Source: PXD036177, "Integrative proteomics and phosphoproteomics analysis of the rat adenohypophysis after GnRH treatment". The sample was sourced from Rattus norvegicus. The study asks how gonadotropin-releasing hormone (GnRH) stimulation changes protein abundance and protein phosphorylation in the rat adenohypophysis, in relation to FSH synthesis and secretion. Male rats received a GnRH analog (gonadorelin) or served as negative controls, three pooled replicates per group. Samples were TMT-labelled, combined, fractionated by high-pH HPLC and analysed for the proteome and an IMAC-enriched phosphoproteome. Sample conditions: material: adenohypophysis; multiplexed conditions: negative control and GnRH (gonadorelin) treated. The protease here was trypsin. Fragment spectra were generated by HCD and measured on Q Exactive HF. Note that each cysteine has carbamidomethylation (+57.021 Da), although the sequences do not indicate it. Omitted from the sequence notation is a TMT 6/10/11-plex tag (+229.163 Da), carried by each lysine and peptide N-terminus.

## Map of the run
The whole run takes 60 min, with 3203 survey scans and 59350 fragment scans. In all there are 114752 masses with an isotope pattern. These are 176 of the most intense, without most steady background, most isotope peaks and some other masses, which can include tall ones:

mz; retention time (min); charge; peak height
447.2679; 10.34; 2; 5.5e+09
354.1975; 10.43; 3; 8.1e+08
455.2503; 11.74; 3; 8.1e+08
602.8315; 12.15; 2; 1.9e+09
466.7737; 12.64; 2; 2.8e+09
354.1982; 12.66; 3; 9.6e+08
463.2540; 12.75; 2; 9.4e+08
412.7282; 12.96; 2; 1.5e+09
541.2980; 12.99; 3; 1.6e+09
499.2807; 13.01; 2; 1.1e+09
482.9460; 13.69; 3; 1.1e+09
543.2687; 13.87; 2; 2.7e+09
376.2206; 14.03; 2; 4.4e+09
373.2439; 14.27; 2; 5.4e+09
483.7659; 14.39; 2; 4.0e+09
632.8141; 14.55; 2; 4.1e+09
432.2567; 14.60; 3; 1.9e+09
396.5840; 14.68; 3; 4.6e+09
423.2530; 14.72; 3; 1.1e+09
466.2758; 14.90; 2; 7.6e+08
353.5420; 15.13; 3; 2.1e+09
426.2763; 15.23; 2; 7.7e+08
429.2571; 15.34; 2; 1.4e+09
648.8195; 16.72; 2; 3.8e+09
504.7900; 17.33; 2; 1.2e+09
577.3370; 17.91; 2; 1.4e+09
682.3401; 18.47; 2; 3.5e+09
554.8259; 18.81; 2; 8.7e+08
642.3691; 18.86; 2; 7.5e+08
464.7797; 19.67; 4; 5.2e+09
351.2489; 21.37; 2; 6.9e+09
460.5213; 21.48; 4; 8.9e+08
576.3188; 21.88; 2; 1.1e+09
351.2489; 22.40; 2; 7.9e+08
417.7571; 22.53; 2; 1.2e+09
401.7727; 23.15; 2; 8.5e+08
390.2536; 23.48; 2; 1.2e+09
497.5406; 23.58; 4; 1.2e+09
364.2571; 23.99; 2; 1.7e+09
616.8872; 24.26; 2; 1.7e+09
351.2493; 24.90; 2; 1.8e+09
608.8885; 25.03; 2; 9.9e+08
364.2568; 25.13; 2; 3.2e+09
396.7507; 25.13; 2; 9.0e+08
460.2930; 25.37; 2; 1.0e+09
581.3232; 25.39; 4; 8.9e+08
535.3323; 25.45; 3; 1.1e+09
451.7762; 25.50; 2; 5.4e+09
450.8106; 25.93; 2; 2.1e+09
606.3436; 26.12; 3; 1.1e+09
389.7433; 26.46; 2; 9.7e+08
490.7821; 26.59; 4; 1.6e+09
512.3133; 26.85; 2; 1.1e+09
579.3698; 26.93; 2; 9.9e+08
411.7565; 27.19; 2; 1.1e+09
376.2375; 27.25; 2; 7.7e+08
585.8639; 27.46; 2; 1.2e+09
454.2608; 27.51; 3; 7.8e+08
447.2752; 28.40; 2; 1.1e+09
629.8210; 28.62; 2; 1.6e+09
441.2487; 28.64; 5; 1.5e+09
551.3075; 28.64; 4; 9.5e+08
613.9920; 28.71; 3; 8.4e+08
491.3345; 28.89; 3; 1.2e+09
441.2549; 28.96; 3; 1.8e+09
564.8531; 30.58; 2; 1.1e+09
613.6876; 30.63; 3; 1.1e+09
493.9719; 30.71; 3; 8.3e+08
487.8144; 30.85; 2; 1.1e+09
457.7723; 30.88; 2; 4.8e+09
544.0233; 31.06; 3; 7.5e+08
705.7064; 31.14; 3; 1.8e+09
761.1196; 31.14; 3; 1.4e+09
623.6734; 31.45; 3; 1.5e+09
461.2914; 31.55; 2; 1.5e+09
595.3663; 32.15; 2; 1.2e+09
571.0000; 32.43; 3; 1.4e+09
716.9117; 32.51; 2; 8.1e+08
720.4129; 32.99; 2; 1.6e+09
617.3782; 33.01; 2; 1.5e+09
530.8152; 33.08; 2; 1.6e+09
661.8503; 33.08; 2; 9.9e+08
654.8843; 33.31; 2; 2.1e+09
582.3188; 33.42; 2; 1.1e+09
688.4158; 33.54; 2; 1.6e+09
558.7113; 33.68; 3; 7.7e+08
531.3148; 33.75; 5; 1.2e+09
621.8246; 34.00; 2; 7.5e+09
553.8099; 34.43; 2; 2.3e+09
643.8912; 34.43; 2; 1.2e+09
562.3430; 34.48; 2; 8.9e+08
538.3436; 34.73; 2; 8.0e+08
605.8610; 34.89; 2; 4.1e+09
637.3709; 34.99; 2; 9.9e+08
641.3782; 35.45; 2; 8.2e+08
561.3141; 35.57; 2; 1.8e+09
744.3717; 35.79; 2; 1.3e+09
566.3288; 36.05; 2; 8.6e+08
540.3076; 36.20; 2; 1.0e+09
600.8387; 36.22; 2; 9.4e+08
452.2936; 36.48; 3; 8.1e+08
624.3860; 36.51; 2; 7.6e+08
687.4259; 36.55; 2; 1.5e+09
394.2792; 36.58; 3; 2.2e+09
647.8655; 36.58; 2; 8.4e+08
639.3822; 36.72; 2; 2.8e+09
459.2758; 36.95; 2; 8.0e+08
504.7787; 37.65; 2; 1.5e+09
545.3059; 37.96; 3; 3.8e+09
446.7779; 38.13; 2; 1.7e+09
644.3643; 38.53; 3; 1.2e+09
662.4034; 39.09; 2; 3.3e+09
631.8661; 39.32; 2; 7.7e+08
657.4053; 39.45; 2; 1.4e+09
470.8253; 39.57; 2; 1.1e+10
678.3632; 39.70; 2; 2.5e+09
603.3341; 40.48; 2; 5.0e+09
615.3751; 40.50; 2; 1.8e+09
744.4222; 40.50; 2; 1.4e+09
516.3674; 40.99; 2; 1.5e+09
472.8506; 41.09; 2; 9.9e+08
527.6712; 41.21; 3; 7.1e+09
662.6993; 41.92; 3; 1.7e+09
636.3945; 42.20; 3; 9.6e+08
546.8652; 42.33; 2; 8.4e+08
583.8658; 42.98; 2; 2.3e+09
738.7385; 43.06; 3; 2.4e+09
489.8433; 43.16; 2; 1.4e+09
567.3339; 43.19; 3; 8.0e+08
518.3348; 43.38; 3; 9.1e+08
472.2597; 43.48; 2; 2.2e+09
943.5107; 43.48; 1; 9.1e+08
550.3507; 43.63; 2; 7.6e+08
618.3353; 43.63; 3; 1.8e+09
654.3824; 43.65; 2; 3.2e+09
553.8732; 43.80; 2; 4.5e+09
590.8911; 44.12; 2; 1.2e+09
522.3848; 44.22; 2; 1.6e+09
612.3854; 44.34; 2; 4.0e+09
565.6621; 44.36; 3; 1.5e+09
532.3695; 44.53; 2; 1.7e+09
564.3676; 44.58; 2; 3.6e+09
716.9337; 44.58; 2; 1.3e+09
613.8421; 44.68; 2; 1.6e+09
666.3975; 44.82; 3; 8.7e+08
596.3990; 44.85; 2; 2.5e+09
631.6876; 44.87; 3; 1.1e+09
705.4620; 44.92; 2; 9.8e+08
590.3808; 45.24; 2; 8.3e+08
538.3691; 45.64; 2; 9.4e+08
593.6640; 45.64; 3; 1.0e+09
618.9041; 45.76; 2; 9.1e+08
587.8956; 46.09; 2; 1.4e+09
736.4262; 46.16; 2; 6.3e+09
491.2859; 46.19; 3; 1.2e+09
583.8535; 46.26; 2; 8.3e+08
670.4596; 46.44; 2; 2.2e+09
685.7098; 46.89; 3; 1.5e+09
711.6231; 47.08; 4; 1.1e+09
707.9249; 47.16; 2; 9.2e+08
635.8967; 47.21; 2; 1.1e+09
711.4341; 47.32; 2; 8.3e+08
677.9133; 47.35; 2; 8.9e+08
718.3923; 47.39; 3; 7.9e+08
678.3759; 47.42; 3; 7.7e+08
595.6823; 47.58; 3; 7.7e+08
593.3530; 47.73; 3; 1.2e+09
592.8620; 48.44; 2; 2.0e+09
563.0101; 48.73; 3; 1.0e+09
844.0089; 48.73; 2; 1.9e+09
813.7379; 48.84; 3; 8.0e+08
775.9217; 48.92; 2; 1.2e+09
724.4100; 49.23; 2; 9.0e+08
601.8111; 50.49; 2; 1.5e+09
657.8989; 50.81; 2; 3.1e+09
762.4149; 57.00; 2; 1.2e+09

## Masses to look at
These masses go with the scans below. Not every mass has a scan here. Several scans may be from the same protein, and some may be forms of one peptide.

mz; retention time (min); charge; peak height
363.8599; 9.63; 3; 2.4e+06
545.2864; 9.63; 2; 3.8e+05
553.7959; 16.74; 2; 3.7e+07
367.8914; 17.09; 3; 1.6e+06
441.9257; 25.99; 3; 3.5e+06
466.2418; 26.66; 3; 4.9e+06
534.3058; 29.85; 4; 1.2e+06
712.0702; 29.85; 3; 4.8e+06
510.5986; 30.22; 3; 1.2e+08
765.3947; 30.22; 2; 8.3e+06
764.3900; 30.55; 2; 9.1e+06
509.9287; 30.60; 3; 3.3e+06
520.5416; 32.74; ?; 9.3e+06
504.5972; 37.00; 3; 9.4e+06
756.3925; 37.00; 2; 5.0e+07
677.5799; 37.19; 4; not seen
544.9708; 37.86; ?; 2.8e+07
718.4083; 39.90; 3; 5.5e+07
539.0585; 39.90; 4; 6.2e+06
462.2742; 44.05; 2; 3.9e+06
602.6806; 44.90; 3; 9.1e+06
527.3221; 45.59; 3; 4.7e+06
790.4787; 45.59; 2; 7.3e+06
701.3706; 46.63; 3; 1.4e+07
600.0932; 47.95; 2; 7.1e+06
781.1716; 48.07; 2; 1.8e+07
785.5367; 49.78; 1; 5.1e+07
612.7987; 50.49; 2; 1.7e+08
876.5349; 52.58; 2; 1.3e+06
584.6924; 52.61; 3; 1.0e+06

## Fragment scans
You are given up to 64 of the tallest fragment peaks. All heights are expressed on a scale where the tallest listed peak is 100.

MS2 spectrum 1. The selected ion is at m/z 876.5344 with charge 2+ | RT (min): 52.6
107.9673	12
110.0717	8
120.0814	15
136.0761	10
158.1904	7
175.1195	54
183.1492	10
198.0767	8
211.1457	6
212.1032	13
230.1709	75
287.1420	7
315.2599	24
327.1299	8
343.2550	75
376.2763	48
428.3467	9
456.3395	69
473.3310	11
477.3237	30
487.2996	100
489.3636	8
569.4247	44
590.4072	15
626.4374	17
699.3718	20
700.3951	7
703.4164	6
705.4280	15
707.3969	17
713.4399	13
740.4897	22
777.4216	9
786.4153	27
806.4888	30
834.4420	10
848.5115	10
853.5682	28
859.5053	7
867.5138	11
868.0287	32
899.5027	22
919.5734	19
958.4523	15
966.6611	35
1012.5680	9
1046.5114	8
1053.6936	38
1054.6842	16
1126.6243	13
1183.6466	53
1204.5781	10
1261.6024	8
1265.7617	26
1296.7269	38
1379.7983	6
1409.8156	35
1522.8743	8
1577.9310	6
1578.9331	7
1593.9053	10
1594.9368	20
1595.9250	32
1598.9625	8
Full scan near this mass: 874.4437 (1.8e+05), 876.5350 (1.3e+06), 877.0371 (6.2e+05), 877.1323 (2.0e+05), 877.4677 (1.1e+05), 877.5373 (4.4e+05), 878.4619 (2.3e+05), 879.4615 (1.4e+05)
Peak annotations: 487.2996 = y4; 230.1709 = whole tag; 343.2550 = b1; 456.3395 = b2; 175.1195 = y1; 1183.6466 = y11; 569.4247 = b3; 1053.6936 = b8; 1296.7269 = y12; 966.6611 = b7; 1409.8156 = y13; 868.0287 = precursor-NH3++; 853.5682 = b6; 786.4153 = y7; 1265.7617 = b10; 315.2599 = a1; 740.4897 = b5; 899.5027 = y8; 699.3718 = y6; 626.4374 = b4; 1126.6243 = y10; 867.5138 = precursor-H2O++; 1012.5680 = y9; 428.3467 = a2; 327.1299 = internal PDN; 1578.9331 = b13 iso1; 1379.7983 = b11; 1577.9310 = b13
Rank 1: LLLGNLLSPDNVVR
ID confidence: 0.99
From: Importin 5 (Ipo5, A0ABK0LAL4)

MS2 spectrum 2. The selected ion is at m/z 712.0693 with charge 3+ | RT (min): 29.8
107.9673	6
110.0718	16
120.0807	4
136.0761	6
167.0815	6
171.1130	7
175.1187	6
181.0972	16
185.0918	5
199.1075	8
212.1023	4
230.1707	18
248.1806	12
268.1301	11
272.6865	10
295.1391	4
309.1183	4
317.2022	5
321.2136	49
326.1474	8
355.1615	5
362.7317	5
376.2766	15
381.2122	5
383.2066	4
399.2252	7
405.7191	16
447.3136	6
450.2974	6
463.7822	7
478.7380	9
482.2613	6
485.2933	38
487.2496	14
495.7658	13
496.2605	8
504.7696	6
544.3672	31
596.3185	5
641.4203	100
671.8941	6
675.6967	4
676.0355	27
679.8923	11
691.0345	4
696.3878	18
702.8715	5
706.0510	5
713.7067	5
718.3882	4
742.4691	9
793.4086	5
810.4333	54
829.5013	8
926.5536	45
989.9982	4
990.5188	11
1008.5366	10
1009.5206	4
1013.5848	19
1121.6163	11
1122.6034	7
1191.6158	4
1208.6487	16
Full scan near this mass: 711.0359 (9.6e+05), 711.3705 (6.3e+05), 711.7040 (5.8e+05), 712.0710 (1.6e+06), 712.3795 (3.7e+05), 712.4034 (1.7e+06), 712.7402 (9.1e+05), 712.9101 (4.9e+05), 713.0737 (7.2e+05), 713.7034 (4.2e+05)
Peak annotations: 641.4203 = y4; 810.4333 = b6; 321.2136 = y4++; 926.5536 = y7; 485.2933 = b3; 544.3672 = y3; 1013.5848 = y8; 696.3878 = b5; 230.1707 = whole tag; 181.0972 = internal PT-H2O; 1208.6487 = b10; 376.2766 = y1; 1121.6163 = b9; 990.5188 = b8-H2O; 272.6865 = y3++; 1008.5366 = b8; 742.4691 = y5; 829.5013 = y6; 326.1474 = internal PNN; 199.1075 = internal PT; 171.1130 = internal PT-CO; 463.7822 = y7++; 399.2252 = internal PTLS; 447.3136 = y2; 167.0815 = internal SP-H2O; 185.0918 = internal SP; 793.4086 = b6-NH3; 362.7317 = y5-H2O++; 317.2022 = b1; 212.1023 = internal PN; 1191.6158 = b10-NH3
Rank 1: SPAPNNPTLSPSTPPAK
ID confidence: 0.99
From: Myb-binding protein 1A (Mybbp1a, O35821)

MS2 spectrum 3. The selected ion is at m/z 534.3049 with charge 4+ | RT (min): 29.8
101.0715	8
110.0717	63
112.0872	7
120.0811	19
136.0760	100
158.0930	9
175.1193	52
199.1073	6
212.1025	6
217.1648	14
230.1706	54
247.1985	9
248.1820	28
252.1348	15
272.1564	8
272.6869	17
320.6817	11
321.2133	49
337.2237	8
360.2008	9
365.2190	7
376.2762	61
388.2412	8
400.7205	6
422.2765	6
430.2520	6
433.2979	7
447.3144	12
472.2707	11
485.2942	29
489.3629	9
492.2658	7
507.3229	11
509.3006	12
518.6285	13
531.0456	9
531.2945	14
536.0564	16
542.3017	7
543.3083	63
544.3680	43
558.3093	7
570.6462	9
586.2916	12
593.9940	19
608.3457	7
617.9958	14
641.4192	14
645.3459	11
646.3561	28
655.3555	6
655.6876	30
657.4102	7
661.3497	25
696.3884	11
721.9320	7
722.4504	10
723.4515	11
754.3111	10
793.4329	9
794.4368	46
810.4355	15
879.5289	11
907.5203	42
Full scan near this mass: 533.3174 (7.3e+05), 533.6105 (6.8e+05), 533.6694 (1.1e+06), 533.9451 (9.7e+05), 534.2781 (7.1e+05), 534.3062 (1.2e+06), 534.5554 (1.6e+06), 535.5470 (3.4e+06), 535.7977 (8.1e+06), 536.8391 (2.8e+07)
Same neutral mass as scan 2, at another charge and at about the same time. The peaks in common include scan 2's b5, b6, y1, y2, y3, y3++, y4 and y4++.
Peak annotations: 376.2762 = y1; 230.1706 = whole tag; 321.2133 = y4++; 544.3680 = y3; 485.2942 = b3; 272.6869 = y3++; 810.4355 = b6; 641.4192 = y4; 447.3144 = y2; 696.3884 = b5
Rank 1: SPAPNNPTLSPSTPPAK
ID confidence: 0.90
From: Myb-binding protein 1A (Mybbp1a, O35821)

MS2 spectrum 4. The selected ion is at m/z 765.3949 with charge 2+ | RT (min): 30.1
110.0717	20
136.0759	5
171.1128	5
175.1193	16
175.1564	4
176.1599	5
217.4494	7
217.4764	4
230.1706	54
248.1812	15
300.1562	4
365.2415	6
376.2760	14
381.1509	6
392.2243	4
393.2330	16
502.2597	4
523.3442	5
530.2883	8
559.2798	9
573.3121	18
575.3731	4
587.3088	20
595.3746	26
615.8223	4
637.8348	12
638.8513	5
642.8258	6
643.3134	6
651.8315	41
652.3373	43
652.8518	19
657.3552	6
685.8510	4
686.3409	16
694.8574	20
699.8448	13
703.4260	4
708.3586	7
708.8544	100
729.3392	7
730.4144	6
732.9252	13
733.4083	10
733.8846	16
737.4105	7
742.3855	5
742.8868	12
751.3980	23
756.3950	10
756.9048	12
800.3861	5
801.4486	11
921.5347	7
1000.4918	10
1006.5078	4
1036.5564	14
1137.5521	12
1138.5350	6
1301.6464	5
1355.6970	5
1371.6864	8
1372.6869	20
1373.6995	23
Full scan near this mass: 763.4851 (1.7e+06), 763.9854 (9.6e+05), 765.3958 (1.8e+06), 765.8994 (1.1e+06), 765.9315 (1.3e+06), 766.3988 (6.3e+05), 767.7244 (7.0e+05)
Peak annotations: 230.1706 = whole tag; 110.0717 = immonium H; 175.1193 = y1; 393.2330 = b1; 1137.5521 = y9; 801.4486 = b5; 1000.4918 = y8; 756.3950 = precursor-H2O++; 530.2883 = b2; 729.3392 = y5; 365.2415 = a1; 730.4144 = b4; 136.0759 = immonium Y; 800.3861 = y6; 392.2243 = b5-H2O++
Rank 1: YHSLAPMYYR
ID confidence: 0.99
From: Ras-related protein Rab-5A (Rab5a, M0RC99)

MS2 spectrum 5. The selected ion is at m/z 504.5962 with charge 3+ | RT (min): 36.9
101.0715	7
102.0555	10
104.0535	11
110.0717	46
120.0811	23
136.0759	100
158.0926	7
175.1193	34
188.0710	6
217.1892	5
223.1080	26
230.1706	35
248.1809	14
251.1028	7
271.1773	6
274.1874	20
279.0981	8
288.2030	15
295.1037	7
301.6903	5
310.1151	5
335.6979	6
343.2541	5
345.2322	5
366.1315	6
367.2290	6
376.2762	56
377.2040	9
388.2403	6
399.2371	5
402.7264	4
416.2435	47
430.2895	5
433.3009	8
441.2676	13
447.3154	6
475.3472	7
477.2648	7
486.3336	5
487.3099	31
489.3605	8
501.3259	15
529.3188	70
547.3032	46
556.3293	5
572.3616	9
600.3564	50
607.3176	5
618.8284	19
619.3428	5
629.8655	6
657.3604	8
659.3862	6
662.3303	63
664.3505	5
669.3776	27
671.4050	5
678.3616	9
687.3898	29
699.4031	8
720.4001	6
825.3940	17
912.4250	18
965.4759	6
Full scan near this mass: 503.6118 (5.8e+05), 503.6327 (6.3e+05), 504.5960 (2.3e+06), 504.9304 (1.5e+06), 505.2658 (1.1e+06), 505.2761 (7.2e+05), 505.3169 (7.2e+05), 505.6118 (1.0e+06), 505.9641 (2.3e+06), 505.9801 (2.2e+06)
Peak annotations: 136.0759 = immonium Y; 529.3188 = b3; 662.3303 = y5; 600.3564 = b4; 547.3032 = y4; 230.1706 = whole tag; 175.1193 = y1; 687.3898 = b5; 669.3776 = b5-H2O; 223.1080 = internal SY-CO; 912.4250 = y7; 825.3940 = y6; 501.3259 = a3; 288.2030 = y2; 104.0535 = immonium M; 102.0555 = immonium E; 572.3616 = a4; 279.0981 = internal YD; 158.0926 = y1-NH3; 251.1028 = internal SY; 101.0715 = immonium Q; 388.2403 = a2; 965.4759 = b7; 366.1315 = internal SYD; 271.1773 = y2-NH3; 399.2371 = y3-NH3
Rank 1: GELASYDMQLR
ID confidence: 0.99
From: Isocitrate dehydrogenase [NAD] subunit beta, mitochondrial (Idh3B, Q68FX0)

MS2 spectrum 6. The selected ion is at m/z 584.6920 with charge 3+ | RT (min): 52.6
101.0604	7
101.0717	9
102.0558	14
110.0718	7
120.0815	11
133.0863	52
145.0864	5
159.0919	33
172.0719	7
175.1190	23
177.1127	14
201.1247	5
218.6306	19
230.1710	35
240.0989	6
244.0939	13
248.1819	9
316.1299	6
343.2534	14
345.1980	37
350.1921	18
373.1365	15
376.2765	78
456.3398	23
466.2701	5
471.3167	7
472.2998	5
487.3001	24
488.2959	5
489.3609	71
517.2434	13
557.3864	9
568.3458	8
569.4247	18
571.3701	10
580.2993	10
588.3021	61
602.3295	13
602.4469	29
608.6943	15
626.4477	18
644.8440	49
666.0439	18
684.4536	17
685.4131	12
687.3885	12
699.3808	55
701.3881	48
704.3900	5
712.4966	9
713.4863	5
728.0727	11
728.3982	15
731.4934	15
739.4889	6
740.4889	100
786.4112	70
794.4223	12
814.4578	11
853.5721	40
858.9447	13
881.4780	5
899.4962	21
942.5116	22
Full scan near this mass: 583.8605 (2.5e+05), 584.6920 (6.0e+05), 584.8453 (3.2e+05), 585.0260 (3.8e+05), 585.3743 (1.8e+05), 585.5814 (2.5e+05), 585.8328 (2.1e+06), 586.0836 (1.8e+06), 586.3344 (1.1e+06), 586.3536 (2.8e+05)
Same neutral mass as scan 1, in a different charge state and at about the same time. Recurring here: that scan's b4, b5, b6, y1, y4, y6, y7 and y8.
Peak annotations: 740.4889 = b5; 786.4112 = y7; 699.3808 = y6; 853.5721 = b6; 230.1710 = whole tag; 487.3001 = y4; 456.3398 = b2; 175.1190 = y1; 899.4962 = y8; 626.4477 = b4; 350.1921 = y6++; 569.4247 = b3; 343.2534 = b1; 602.3295 = y5; 712.4966 = a5; 881.4780 = y8-H2O
Rank 1: LLLGNLLSPDNVVR
ID confidence: 0.99
From: Importin 5 (Ipo5, A0ABK0LAL4)

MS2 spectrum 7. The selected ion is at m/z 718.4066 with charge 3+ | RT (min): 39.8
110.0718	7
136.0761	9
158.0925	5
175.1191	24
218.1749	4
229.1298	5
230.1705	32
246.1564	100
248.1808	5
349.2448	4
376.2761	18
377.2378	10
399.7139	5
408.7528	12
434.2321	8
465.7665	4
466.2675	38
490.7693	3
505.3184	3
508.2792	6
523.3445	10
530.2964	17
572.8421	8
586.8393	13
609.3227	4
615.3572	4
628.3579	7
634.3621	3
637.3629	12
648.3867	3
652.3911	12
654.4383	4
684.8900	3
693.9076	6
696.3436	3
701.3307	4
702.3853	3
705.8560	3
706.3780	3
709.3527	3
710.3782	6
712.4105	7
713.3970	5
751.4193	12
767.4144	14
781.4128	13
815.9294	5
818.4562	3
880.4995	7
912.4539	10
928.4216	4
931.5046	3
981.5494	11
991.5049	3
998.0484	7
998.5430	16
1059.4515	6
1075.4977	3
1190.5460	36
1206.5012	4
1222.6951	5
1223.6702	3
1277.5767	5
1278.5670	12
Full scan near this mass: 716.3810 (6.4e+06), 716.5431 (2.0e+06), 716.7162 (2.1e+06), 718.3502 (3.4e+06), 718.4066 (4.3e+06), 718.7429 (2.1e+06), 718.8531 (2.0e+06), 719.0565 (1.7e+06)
Peak annotations: 466.2675 = b4++; 230.1705 = whole tag; 376.2761 = y1; 530.2964 = b5++; 767.4144 = y4; 586.8393 = b6++; 751.4193 = b9++; 652.3911 = y3; 637.3629 = b7++; 408.7528 = b3++; 981.5494 = y6; 523.3445 = y2; 880.4995 = y5; 712.4105 = precursor-H2O+++; 628.3579 = b7-H2O++; 693.9076 = b8++; 1222.6951 = y8
Rank 1: NKDDQITLDEFK
ID confidence: 0.99
From: Visinin-like protein 1 (Vsnl1, P62762)
Probably co-isolated: FMTTAMYDAR [z=2] - 175.1191 = y1; 246.1564 = y2; 508.2792 = b2; 710.3782 = b4; 781.4128 = b5; 912.4539 = b6; 928.4216 = y8; 1190.5460 = b8

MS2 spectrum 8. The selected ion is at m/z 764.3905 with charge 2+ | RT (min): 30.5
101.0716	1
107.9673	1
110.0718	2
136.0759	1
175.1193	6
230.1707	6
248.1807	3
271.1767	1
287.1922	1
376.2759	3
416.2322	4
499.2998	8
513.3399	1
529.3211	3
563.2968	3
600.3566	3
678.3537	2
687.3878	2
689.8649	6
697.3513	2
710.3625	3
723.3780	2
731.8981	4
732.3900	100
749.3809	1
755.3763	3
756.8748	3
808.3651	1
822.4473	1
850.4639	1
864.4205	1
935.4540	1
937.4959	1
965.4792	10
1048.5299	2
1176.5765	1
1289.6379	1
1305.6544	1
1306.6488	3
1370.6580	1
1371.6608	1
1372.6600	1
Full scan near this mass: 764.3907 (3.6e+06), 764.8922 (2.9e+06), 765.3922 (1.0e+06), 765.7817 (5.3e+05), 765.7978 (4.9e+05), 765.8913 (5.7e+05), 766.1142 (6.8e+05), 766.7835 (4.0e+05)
Relative to scan 5, the neutral mass is about 16.00 Da heavier. Shared peaks include scan 5's b3, b4, b5, b7 and y1. Moved by the same mass: that scan's y4 to 563.2968.
Peak annotations: 732.3900 = precursor-CH4SO++; 965.4792 = b7; 499.2998 = y4-CH4SO; 230.1707 = whole tag; 175.1193 = y1; 416.2322 = b2; 563.2968 = y4; 600.3566 = b4; 529.3211 = b3; 755.3763 = precursor-H2O++; 687.3878 = b5; 136.0759 = immonium Y; 935.4540 = y8-CH4SO; 1176.5765 = b9-CH4SO; 864.4205 = y7-CH4SO; 271.1767 = y2-NH3; 101.0716 = immonium Q; 287.1922 = b1
Rank 1: GELASYDM(ox)QLR
ID confidence: 0.99
From: Isocitrate dehydrogenase [NAD] subunit beta, mitochondrial (Idh3B, Q68FX0)

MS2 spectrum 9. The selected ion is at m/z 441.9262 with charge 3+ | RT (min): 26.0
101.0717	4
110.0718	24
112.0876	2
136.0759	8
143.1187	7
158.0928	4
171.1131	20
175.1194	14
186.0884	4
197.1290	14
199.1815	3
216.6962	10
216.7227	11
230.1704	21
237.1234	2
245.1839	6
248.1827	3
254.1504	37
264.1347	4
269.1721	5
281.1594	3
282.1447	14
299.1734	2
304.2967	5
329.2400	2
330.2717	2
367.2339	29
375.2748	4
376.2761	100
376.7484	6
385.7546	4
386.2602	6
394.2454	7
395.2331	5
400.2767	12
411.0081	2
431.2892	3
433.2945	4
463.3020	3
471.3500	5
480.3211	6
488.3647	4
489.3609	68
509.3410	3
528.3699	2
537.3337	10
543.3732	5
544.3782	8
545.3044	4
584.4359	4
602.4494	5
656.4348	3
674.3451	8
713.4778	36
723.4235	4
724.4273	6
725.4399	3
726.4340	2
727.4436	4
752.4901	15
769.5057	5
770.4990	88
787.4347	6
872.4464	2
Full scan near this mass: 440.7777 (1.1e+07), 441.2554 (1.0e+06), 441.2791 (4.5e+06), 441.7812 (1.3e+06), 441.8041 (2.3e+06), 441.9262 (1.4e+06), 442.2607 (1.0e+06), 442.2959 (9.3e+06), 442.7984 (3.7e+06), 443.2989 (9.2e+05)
Peak annotations: 110.0718 = immonium H; 230.1704 = whole tag; 175.1194 = y1; 400.2767 = b2; 537.3337 = b3; 674.3451 = y5; 787.4347 = y6; 269.1721 = b3++; 545.3044 = y4; 101.0717 = immonium Q; 158.0928 = y1-NH3; 509.3410 = a3; 112.0876 = immonium R-NH3; 329.2400 = b1
Rank 1: VAHLEEQLR
ID confidence: 0.90
From: Kinesin family member 16B (Kif16b, A0ABK0L5F9)

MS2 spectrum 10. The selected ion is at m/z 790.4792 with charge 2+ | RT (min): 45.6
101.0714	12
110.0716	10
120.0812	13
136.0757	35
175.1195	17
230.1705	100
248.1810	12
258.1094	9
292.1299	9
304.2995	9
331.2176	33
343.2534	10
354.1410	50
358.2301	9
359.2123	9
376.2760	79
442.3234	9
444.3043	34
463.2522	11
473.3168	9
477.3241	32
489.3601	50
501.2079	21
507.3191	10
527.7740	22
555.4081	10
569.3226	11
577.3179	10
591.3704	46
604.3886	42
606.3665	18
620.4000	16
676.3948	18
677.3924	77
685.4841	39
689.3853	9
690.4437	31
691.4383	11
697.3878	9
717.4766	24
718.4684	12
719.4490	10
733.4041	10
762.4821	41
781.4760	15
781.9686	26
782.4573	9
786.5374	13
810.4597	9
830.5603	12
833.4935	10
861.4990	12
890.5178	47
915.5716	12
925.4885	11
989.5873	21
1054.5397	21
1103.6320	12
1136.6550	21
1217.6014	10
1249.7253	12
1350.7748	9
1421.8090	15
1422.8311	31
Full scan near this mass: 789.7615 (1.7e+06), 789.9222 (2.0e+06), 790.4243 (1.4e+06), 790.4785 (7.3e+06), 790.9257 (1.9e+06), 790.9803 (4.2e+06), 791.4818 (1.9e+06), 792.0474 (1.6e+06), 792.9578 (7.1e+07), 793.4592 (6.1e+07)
Peak annotations: 230.1705 = whole tag; 376.2760 = y1; 890.5178 = y6; 591.3704 = b3; 444.3043 = b2; 331.2176 = b1; 477.3241 = y2; 690.4437 = b4; 781.9686 = precursor-NH3++; 989.5873 = y7; 1136.6550 = y8; 606.3665 = y3; 781.4760 = precursor-H2O++; 120.0812 = immonium F; 861.4990 = b6; 1249.7253 = y9; 1103.6320 = b8; 833.4935 = y5; 719.4490 = y4
Rank 1: TLFVGNLETK
ID confidence: 0.99
From: RNA binding motif protein 7 (Rbm7, A0A8I6ACC7)

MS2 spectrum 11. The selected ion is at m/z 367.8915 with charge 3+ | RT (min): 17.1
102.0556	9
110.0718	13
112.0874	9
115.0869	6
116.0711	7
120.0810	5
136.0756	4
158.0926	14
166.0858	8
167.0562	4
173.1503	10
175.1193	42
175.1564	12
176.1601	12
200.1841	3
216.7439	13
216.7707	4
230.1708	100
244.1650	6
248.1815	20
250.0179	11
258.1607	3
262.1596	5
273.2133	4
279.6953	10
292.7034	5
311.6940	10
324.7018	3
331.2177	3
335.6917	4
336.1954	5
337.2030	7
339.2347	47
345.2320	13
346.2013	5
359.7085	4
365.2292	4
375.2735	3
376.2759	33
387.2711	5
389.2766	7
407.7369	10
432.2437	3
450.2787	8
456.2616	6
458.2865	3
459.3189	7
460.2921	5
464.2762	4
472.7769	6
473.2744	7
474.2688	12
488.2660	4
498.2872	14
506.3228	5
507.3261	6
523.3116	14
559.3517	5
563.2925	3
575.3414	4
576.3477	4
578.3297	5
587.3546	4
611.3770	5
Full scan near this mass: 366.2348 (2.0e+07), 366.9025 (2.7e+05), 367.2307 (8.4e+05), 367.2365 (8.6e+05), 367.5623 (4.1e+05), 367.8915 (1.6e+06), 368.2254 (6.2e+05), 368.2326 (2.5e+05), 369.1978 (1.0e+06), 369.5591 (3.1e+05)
Peak annotations: 230.1708 = whole tag; 175.1193 = y1; 498.2872 = b2-NH3; 158.0926 = y1-NH3; 474.2688 = y4; 407.7369 = b5++; 102.0556 = immonium E; 112.0874 = immonium R-NH3; 456.2616 = y4-H2O; 611.3770 = b3-NH3; 587.3546 = y5; 464.2762 = b6++; 258.1607 = b2++
Rank 1: RELEGIR
ID confidence: 0.60
Alternatives: none of these [0.40]
From: Kinesin family member 16B (Kif16b, A0ABK0L5F9), if the peptide is right

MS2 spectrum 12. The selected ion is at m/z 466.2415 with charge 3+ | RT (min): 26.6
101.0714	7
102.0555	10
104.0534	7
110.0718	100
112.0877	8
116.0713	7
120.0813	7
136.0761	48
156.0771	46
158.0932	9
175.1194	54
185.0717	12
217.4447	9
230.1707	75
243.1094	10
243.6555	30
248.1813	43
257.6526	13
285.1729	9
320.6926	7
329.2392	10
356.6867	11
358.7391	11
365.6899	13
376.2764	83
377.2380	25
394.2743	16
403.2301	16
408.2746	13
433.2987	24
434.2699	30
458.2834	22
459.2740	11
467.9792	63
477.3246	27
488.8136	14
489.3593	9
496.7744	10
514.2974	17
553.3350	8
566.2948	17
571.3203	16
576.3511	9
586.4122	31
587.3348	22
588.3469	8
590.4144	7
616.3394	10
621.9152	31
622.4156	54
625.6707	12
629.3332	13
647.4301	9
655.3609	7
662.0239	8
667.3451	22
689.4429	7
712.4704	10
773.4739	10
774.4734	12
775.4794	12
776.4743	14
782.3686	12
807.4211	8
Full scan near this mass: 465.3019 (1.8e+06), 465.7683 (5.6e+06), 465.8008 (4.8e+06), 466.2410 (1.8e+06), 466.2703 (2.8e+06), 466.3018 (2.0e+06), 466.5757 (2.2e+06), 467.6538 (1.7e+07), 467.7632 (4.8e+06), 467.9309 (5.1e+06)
Peak annotations: 110.0718 = immonium H; 230.1707 = whole tag; 175.1194 = y1; 136.0761 = immonium Y; 377.2380 = b1; 667.3451 = y5; 566.2948 = y4; 514.2974 = b2; 403.2301 = y3; 257.6526 = b2++; 365.6899 = b4++; 782.3686 = y6; 356.6867 = b4-H2O++; 158.0932 = y1-NH3; 112.0877 = immonium R-NH3; 120.0813 = immonium F
Rank 1: FHTDTYLDR
ID confidence: 0.99
From: Interferon gamma inducible protein, isoform CRA_a (Ifi47, A6HDU9)

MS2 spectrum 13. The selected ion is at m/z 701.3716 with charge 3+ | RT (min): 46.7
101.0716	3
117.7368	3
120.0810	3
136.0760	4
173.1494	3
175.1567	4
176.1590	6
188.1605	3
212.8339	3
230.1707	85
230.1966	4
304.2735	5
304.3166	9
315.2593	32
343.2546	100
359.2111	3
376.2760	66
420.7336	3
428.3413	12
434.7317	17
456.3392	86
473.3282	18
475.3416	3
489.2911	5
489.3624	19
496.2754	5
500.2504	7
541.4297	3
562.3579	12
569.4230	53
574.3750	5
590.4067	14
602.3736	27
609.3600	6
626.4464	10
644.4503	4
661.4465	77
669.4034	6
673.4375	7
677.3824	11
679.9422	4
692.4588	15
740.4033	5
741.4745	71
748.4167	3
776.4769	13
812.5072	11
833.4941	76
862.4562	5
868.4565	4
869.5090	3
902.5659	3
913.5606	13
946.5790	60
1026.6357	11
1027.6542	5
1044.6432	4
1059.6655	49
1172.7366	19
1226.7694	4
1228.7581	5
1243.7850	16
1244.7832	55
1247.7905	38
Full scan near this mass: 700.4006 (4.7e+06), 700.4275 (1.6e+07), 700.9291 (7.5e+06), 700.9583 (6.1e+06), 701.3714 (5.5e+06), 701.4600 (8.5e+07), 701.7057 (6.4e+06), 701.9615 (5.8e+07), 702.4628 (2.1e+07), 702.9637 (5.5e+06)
Peak annotations: 230.1707 = whole tag; 376.2760 = y1; 434.7317 = b5++; 562.3579 = y2; 677.3824 = y3; 500.2504 = b6++; 609.3600 = b3; 740.4033 = b4; 496.2754 = b2; 862.4562 = y5; 868.4565 = b5; 101.0716 = immonium Q; 748.4167 = y4; 359.2111 = b1
Rank 1: EHIMQMLQNADWK
ID confidence: 0.90
From: Importin 5 (Ipo5, A0ABK0LAL4)

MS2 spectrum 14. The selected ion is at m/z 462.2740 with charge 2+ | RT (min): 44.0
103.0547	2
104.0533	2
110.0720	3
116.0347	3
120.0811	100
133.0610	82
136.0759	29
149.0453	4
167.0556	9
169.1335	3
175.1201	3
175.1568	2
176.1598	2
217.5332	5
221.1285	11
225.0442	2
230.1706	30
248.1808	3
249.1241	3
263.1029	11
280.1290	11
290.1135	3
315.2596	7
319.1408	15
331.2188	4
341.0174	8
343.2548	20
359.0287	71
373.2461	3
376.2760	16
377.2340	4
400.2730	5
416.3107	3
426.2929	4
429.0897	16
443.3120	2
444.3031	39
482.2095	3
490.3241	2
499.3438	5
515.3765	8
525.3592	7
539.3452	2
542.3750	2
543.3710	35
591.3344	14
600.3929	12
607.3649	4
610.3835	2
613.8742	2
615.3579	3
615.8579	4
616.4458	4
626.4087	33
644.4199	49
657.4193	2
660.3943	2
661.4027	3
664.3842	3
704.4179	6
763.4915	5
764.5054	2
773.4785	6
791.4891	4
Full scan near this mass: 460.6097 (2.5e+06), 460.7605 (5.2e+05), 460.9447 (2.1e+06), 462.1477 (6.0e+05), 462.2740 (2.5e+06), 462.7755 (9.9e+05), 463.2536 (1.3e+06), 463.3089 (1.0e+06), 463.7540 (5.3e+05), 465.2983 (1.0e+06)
Peak annotations: -
Rank 1: unassigned

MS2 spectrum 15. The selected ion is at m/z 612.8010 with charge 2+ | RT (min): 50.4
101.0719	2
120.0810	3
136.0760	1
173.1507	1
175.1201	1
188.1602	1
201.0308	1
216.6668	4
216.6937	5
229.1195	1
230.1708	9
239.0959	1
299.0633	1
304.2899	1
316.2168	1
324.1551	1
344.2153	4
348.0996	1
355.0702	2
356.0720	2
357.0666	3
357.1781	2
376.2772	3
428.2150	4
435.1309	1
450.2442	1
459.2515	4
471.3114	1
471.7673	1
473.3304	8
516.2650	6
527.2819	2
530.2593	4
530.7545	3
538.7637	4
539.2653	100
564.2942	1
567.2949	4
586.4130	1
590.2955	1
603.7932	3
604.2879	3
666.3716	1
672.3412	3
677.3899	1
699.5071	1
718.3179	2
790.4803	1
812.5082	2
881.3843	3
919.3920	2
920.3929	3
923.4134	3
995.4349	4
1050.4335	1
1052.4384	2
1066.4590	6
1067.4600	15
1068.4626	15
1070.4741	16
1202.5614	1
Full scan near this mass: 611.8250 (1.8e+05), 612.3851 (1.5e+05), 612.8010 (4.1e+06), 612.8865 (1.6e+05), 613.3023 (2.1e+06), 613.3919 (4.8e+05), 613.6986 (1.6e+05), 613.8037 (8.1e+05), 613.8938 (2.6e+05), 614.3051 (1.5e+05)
Peak annotations: 230.1708 = whole tag; 344.2153 = b2; 604.2879 = y8; 881.3843 = y11; 603.7932 = precursor-H2O++; 920.3929 = y12-H2O; 718.3179 = y10; 316.2168 = a2; 564.2942 = b4; 136.0760 = immonium Y; 175.1201 = y1
Rank 1: GGYGGGGSGGGGR
ID confidence: 0.65
Alternatives: none of these [0.35]
From: RNA-binding protein FUS (Fus, F7FDP3), if the peptide is right

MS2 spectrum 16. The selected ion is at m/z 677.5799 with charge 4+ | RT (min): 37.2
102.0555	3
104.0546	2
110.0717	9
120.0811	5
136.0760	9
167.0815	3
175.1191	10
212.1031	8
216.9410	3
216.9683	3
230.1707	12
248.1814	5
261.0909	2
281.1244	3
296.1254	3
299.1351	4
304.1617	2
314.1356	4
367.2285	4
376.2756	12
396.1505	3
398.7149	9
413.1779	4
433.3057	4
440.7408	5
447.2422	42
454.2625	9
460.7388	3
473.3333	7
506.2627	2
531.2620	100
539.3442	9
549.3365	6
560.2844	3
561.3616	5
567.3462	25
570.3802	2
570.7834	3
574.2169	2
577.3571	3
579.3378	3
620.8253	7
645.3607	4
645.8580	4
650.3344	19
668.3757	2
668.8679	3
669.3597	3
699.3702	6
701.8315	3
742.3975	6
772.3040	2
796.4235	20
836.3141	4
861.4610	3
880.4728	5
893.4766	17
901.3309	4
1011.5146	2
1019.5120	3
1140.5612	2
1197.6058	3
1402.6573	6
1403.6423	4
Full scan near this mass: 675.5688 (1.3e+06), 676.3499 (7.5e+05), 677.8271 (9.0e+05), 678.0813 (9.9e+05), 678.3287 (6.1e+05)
Peak annotations: 447.2422 = y5++; 567.3462 = b3; 796.4235 = y4; 893.4766 = y5; 376.2756 = y1; 230.1707 = whole tag; 539.3442 = y2; 110.0717 = immonium H; 398.7149 = y4++; 136.0760 = immonium Y; 454.2625 = b2; 212.1031 = internal PN; 549.3365 = b3-H2O; 1402.6573 = b10; 699.3702 = y3; 880.4728 = b6; 120.0811 = immonium F; 440.7408 = b6++; 413.1779 = internal PNSN; 1403.6423 = y10-NH3; 314.1356 = internal PSE; 299.1351 = internal PNS; 367.2285 = b1; 102.0555 = immonium E; 570.7834 = b8++; 281.1244 = internal PNS-H2O; 701.8315 = b10++; 296.1254 = internal PSE-H2O; 1011.5146 = b7; 1140.5612 = b8; 261.0909 = internal EM; 574.2169 = internal PSEME; 506.2627 = b7++; 104.0546 = immonium M
Rank 1: HSIPSEMEFDPNSNPPCYK
ID confidence: 0.99
From: DNA-directed RNA polymerase II subunit RPB7 (Polr2g, P62489)

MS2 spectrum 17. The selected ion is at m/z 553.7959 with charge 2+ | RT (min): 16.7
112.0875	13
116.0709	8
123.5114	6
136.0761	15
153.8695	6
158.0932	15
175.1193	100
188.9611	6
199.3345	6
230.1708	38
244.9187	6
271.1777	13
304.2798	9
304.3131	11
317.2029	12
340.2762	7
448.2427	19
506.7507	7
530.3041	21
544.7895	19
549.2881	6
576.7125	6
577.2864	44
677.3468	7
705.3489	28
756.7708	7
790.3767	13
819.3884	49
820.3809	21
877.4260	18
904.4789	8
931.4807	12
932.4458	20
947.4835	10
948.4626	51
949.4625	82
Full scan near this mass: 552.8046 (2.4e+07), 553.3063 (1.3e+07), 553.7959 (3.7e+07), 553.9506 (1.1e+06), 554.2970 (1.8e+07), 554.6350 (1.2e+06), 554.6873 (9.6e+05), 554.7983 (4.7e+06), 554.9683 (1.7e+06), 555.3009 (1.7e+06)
Peak annotations: 175.1193 = y1; 819.3884 = b5; 577.2864 = b3; 230.1708 = whole tag; 705.3489 = b4; 530.3041 = y4; 544.7895 = precursor-H2O++; 448.2427 = b2; 158.0932 = y1-NH3; 112.0875 = immonium R-NH3; 271.1777 = y2-NH3; 317.2029 = b1; 677.3468 = a4; 549.2881 = a3
Rank 1: SMEQNLR
ID confidence: 0.98
From: Myb-binding protein 1A (Mybbp1a, O35821)

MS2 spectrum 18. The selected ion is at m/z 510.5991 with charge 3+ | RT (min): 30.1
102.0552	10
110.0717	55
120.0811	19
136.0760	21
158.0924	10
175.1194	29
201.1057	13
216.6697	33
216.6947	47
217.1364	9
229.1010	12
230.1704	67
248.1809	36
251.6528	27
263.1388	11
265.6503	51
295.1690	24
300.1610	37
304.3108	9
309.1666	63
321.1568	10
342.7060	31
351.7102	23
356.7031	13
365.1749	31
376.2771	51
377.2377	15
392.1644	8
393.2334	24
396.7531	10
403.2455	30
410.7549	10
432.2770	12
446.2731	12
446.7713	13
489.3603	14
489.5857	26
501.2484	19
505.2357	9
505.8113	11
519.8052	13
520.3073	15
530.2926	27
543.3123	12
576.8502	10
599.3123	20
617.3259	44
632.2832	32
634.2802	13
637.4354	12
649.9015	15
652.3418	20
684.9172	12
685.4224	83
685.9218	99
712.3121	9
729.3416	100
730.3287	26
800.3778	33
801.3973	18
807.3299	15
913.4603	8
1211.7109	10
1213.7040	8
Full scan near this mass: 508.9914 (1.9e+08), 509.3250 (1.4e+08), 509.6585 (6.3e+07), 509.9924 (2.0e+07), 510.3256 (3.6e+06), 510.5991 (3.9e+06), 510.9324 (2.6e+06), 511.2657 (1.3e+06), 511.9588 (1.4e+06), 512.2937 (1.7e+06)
Same neutral mass as scan 4, in a different charge state and at about the same time. The peaks in common include scan 4's b1, b2, y1, y5 and y6.
Peak annotations: 729.3416 = y5; 230.1704 = whole tag; 309.1666 = b3++; 110.0717 = immonium H; 265.6503 = b2++; 617.3259 = b3; 300.1610 = b3-H2O++; 800.3778 = y6; 632.2832 = y4; 365.1749 = y5++; 175.1194 = y1; 530.2926 = b2; 393.2334 = b1; 136.0760 = immonium Y; 599.3123 = b3-H2O; 501.2484 = y3; 356.7031 = b4-H2O++; 321.1568 = y2-NH3; 158.0924 = y1-NH3; 712.3121 = y5-NH3; 392.1644 = internal PMY; 913.4603 = y7
Rank 1: YHSLAPMYYR
ID confidence: 0.99
From: Ras-related protein Rab-5A (Rab5a, M0RC99)

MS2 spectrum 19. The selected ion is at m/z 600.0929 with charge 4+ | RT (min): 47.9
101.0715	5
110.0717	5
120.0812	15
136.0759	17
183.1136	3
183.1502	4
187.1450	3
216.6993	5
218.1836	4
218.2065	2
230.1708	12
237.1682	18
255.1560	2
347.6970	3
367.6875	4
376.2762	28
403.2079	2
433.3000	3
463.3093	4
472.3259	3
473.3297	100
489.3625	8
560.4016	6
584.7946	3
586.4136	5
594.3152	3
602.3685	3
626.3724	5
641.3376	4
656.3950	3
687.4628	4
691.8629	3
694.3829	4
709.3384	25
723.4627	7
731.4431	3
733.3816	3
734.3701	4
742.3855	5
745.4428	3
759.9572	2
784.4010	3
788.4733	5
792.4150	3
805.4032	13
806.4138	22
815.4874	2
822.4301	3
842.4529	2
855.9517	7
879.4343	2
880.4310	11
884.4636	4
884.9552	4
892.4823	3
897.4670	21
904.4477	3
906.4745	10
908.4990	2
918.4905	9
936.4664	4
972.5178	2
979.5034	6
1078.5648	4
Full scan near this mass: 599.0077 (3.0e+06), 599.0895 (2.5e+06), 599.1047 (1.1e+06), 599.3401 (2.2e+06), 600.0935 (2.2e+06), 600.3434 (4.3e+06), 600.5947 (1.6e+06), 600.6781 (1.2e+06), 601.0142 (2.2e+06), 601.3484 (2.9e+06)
Peak annotations: -
Rank 1: unidentified

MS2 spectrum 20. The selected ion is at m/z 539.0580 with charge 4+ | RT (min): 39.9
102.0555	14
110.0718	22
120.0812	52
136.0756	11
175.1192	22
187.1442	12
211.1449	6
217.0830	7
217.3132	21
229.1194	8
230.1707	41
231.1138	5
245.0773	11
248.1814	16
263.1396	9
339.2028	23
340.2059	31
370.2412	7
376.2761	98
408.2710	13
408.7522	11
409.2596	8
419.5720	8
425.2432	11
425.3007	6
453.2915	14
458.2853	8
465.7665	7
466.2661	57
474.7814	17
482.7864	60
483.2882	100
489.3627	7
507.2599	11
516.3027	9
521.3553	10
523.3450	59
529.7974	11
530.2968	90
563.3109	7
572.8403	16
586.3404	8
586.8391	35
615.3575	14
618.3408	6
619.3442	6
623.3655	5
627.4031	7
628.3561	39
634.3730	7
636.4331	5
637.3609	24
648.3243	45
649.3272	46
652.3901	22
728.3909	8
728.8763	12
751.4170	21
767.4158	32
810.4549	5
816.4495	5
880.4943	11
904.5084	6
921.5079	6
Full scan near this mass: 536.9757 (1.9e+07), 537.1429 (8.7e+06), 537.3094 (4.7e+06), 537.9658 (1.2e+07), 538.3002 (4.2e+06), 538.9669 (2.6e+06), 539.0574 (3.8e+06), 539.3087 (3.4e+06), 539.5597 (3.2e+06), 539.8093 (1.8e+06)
Same neutral mass as scan 7, at another charge and at about the same time. The peaks in common include that scan's b6++, b7++, b9++, y1, y2, y3, y4 and y5.
Peak annotations: 376.2761 = y1; 530.2968 = b5++; 523.3450 = y2; 466.2661 = b4++; 120.0812 = immonium F; 230.1707 = whole tag; 628.3561 = b7-H2O++; 586.8391 = b6++; 767.4158 = y4; 637.3609 = b7++; 652.3901 = y3; 751.4170 = b9++; 102.0555 = immonium E; 880.4943 = y5; 408.7522 = b3++; 245.0773 = internal DE; 229.1194 = internal LD; 634.3730 = y3-H2O; 217.0830 = internal DE-CO
Rank 1: NKDDQITLDEFK
ID confidence: 0.99
From: Visinin-like protein 1 (Vsnl1, P62762)

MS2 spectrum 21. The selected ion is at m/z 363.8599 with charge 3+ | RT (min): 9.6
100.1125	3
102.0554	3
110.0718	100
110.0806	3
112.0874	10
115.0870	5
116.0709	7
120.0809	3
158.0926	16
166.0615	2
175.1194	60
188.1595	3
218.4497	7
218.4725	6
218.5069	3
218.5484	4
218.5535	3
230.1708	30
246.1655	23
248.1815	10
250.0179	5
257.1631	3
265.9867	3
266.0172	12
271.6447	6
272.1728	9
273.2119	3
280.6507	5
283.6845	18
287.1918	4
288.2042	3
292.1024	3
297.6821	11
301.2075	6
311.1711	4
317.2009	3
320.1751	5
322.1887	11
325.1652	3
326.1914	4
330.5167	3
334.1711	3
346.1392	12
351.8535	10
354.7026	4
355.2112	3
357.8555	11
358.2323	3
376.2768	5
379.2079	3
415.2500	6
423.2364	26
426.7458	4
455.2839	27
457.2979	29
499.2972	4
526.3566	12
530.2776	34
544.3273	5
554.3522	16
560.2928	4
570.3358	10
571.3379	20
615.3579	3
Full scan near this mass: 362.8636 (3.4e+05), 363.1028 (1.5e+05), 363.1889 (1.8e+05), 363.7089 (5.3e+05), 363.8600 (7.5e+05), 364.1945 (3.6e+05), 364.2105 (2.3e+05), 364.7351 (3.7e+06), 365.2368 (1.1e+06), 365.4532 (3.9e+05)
Peak annotations: 110.0718 = immonium H; 175.1194 = y1; 530.2776 = b4; 230.1708 = whole tag; 423.2364 = y3; 158.0926 = y1-NH3; 322.1887 = y2; 357.8555 = precursor-H2O+++; 112.0874 = immonium R-NH3; 301.2075 = b1; 415.2500 = b3; 271.6447 = y4-H2O++; 280.6507 = y4++; 560.2928 = y4; 120.0809 = immonium F; 325.1652 = b5-H2O++; 358.2323 = b2; 334.1711 = b5++; 273.2119 = a1
Rank 1: AGGDHTFR
ID confidence: 0.99
From: Kinesin family member 16B (Kif16b, A0ABK0L5F9)

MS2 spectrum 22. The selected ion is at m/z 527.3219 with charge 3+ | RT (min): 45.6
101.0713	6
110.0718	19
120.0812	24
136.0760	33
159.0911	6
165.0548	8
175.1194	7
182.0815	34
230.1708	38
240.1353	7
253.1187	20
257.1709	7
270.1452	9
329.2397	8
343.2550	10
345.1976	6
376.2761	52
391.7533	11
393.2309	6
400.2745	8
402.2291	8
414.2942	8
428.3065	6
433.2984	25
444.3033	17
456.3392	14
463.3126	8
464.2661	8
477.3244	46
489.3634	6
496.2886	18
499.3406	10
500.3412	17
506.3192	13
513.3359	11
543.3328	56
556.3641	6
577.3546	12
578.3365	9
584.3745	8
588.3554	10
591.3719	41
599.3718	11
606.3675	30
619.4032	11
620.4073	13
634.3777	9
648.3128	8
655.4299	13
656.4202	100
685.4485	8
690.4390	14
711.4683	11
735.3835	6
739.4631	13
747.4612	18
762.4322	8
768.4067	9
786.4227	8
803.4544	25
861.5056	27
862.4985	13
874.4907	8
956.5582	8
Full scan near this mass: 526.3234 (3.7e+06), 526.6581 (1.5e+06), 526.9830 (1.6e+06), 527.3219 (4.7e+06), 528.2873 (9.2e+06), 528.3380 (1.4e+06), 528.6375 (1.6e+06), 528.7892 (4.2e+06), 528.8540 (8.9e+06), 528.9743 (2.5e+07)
The same neutral mass as scan 10, in a different charge state and at about the same time. Shared peaks include scan 10's b2, b3, b4, b6, y1, y2 and y3.
Peak annotations: 376.2761 = y1; 477.3244 = y2; 591.3719 = b3; 230.1708 = whole tag; 606.3675 = y3; 861.5056 = b6; 120.0812 = immonium F; 747.4612 = b5; 444.3033 = b2; 690.4390 = b4; 588.3554 = y3-H2O
Rank 1: TLFVGNLETK
ID confidence: 0.99
From: RNA binding motif protein 7 (Rbm7, A0A8I6ACC7)

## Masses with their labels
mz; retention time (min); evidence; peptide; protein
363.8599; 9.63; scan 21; AGGDHTFR; Kif16b
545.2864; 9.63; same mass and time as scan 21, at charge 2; AGGDHTFR; Kif16b
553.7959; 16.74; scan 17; SMEQNLR; Mybbp1a
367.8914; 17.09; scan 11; RELEGIR (uncertain); Kif16b, if the peptide is right
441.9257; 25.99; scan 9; VAHLEEQLR; Kif16b
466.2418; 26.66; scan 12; FHTDTYLDR; Ifi47
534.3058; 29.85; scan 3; SPAPNNPTLSPSTPPAK; Mybbp1a
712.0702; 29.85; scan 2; SPAPNNPTLSPSTPPAK; Mybbp1a
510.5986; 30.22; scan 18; YHSLAPMYYR; Rab5a
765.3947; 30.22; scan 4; YHSLAPMYYR; Rab5a
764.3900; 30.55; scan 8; GELASYDM(ox)QLR; Idh3B
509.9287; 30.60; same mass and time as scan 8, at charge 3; GELASYDM(ox)QLR; Idh3B
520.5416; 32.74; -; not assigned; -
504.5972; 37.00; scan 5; GELASYDMQLR; Idh3B
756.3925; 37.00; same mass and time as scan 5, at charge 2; GELASYDMQLR; Idh3B
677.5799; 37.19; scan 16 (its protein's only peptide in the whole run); HSIPSEMEFDPNSNPPCYK; Polr2g (rests on one peptide)
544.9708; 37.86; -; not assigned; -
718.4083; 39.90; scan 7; NKDDQITLDEFK; Vsnl1
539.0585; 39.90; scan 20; NKDDQITLDEFK; Vsnl1
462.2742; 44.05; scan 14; not assigned; -
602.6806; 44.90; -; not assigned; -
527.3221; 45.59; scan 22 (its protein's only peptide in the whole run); TLFVGNLETK; Rbm7 (rests on one peptide)
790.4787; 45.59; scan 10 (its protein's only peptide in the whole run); TLFVGNLETK; Rbm7 (rests on one peptide)
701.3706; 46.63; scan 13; EHIMQMLQNADWK; Ipo5
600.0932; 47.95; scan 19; not assigned; -
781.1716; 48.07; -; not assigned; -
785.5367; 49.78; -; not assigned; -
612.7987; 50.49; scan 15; GGYGGGGSGGGGR (uncertain); Fus, if the peptide is right
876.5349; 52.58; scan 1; LLLGNLLSPDNVVR; Ipo5
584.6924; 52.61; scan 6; LLLGNLLSPDNVVR; Ipo5

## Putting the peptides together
- Scans 1, 6 and 13: 2 peptides of Importin 5 (Ipo5, A0ABK0LAL4). These scans cover residues 158-171 and 506-518 of its 1242 residues.
- Scans 2, 3 and 17: 2 peptides of Myb-binding protein 1A (Mybbp1a, O35821). These scans cover residues 625-631 and 1246-1262 of its 1344 residues.
- Scans 9 and 21: 2 peptides of Kinesin family member 16B (Kif16b, A0ABK0L5F9). These scans cover residues 761-769 and 808-815 of its 1385 residues. Scan 11 may belong here too.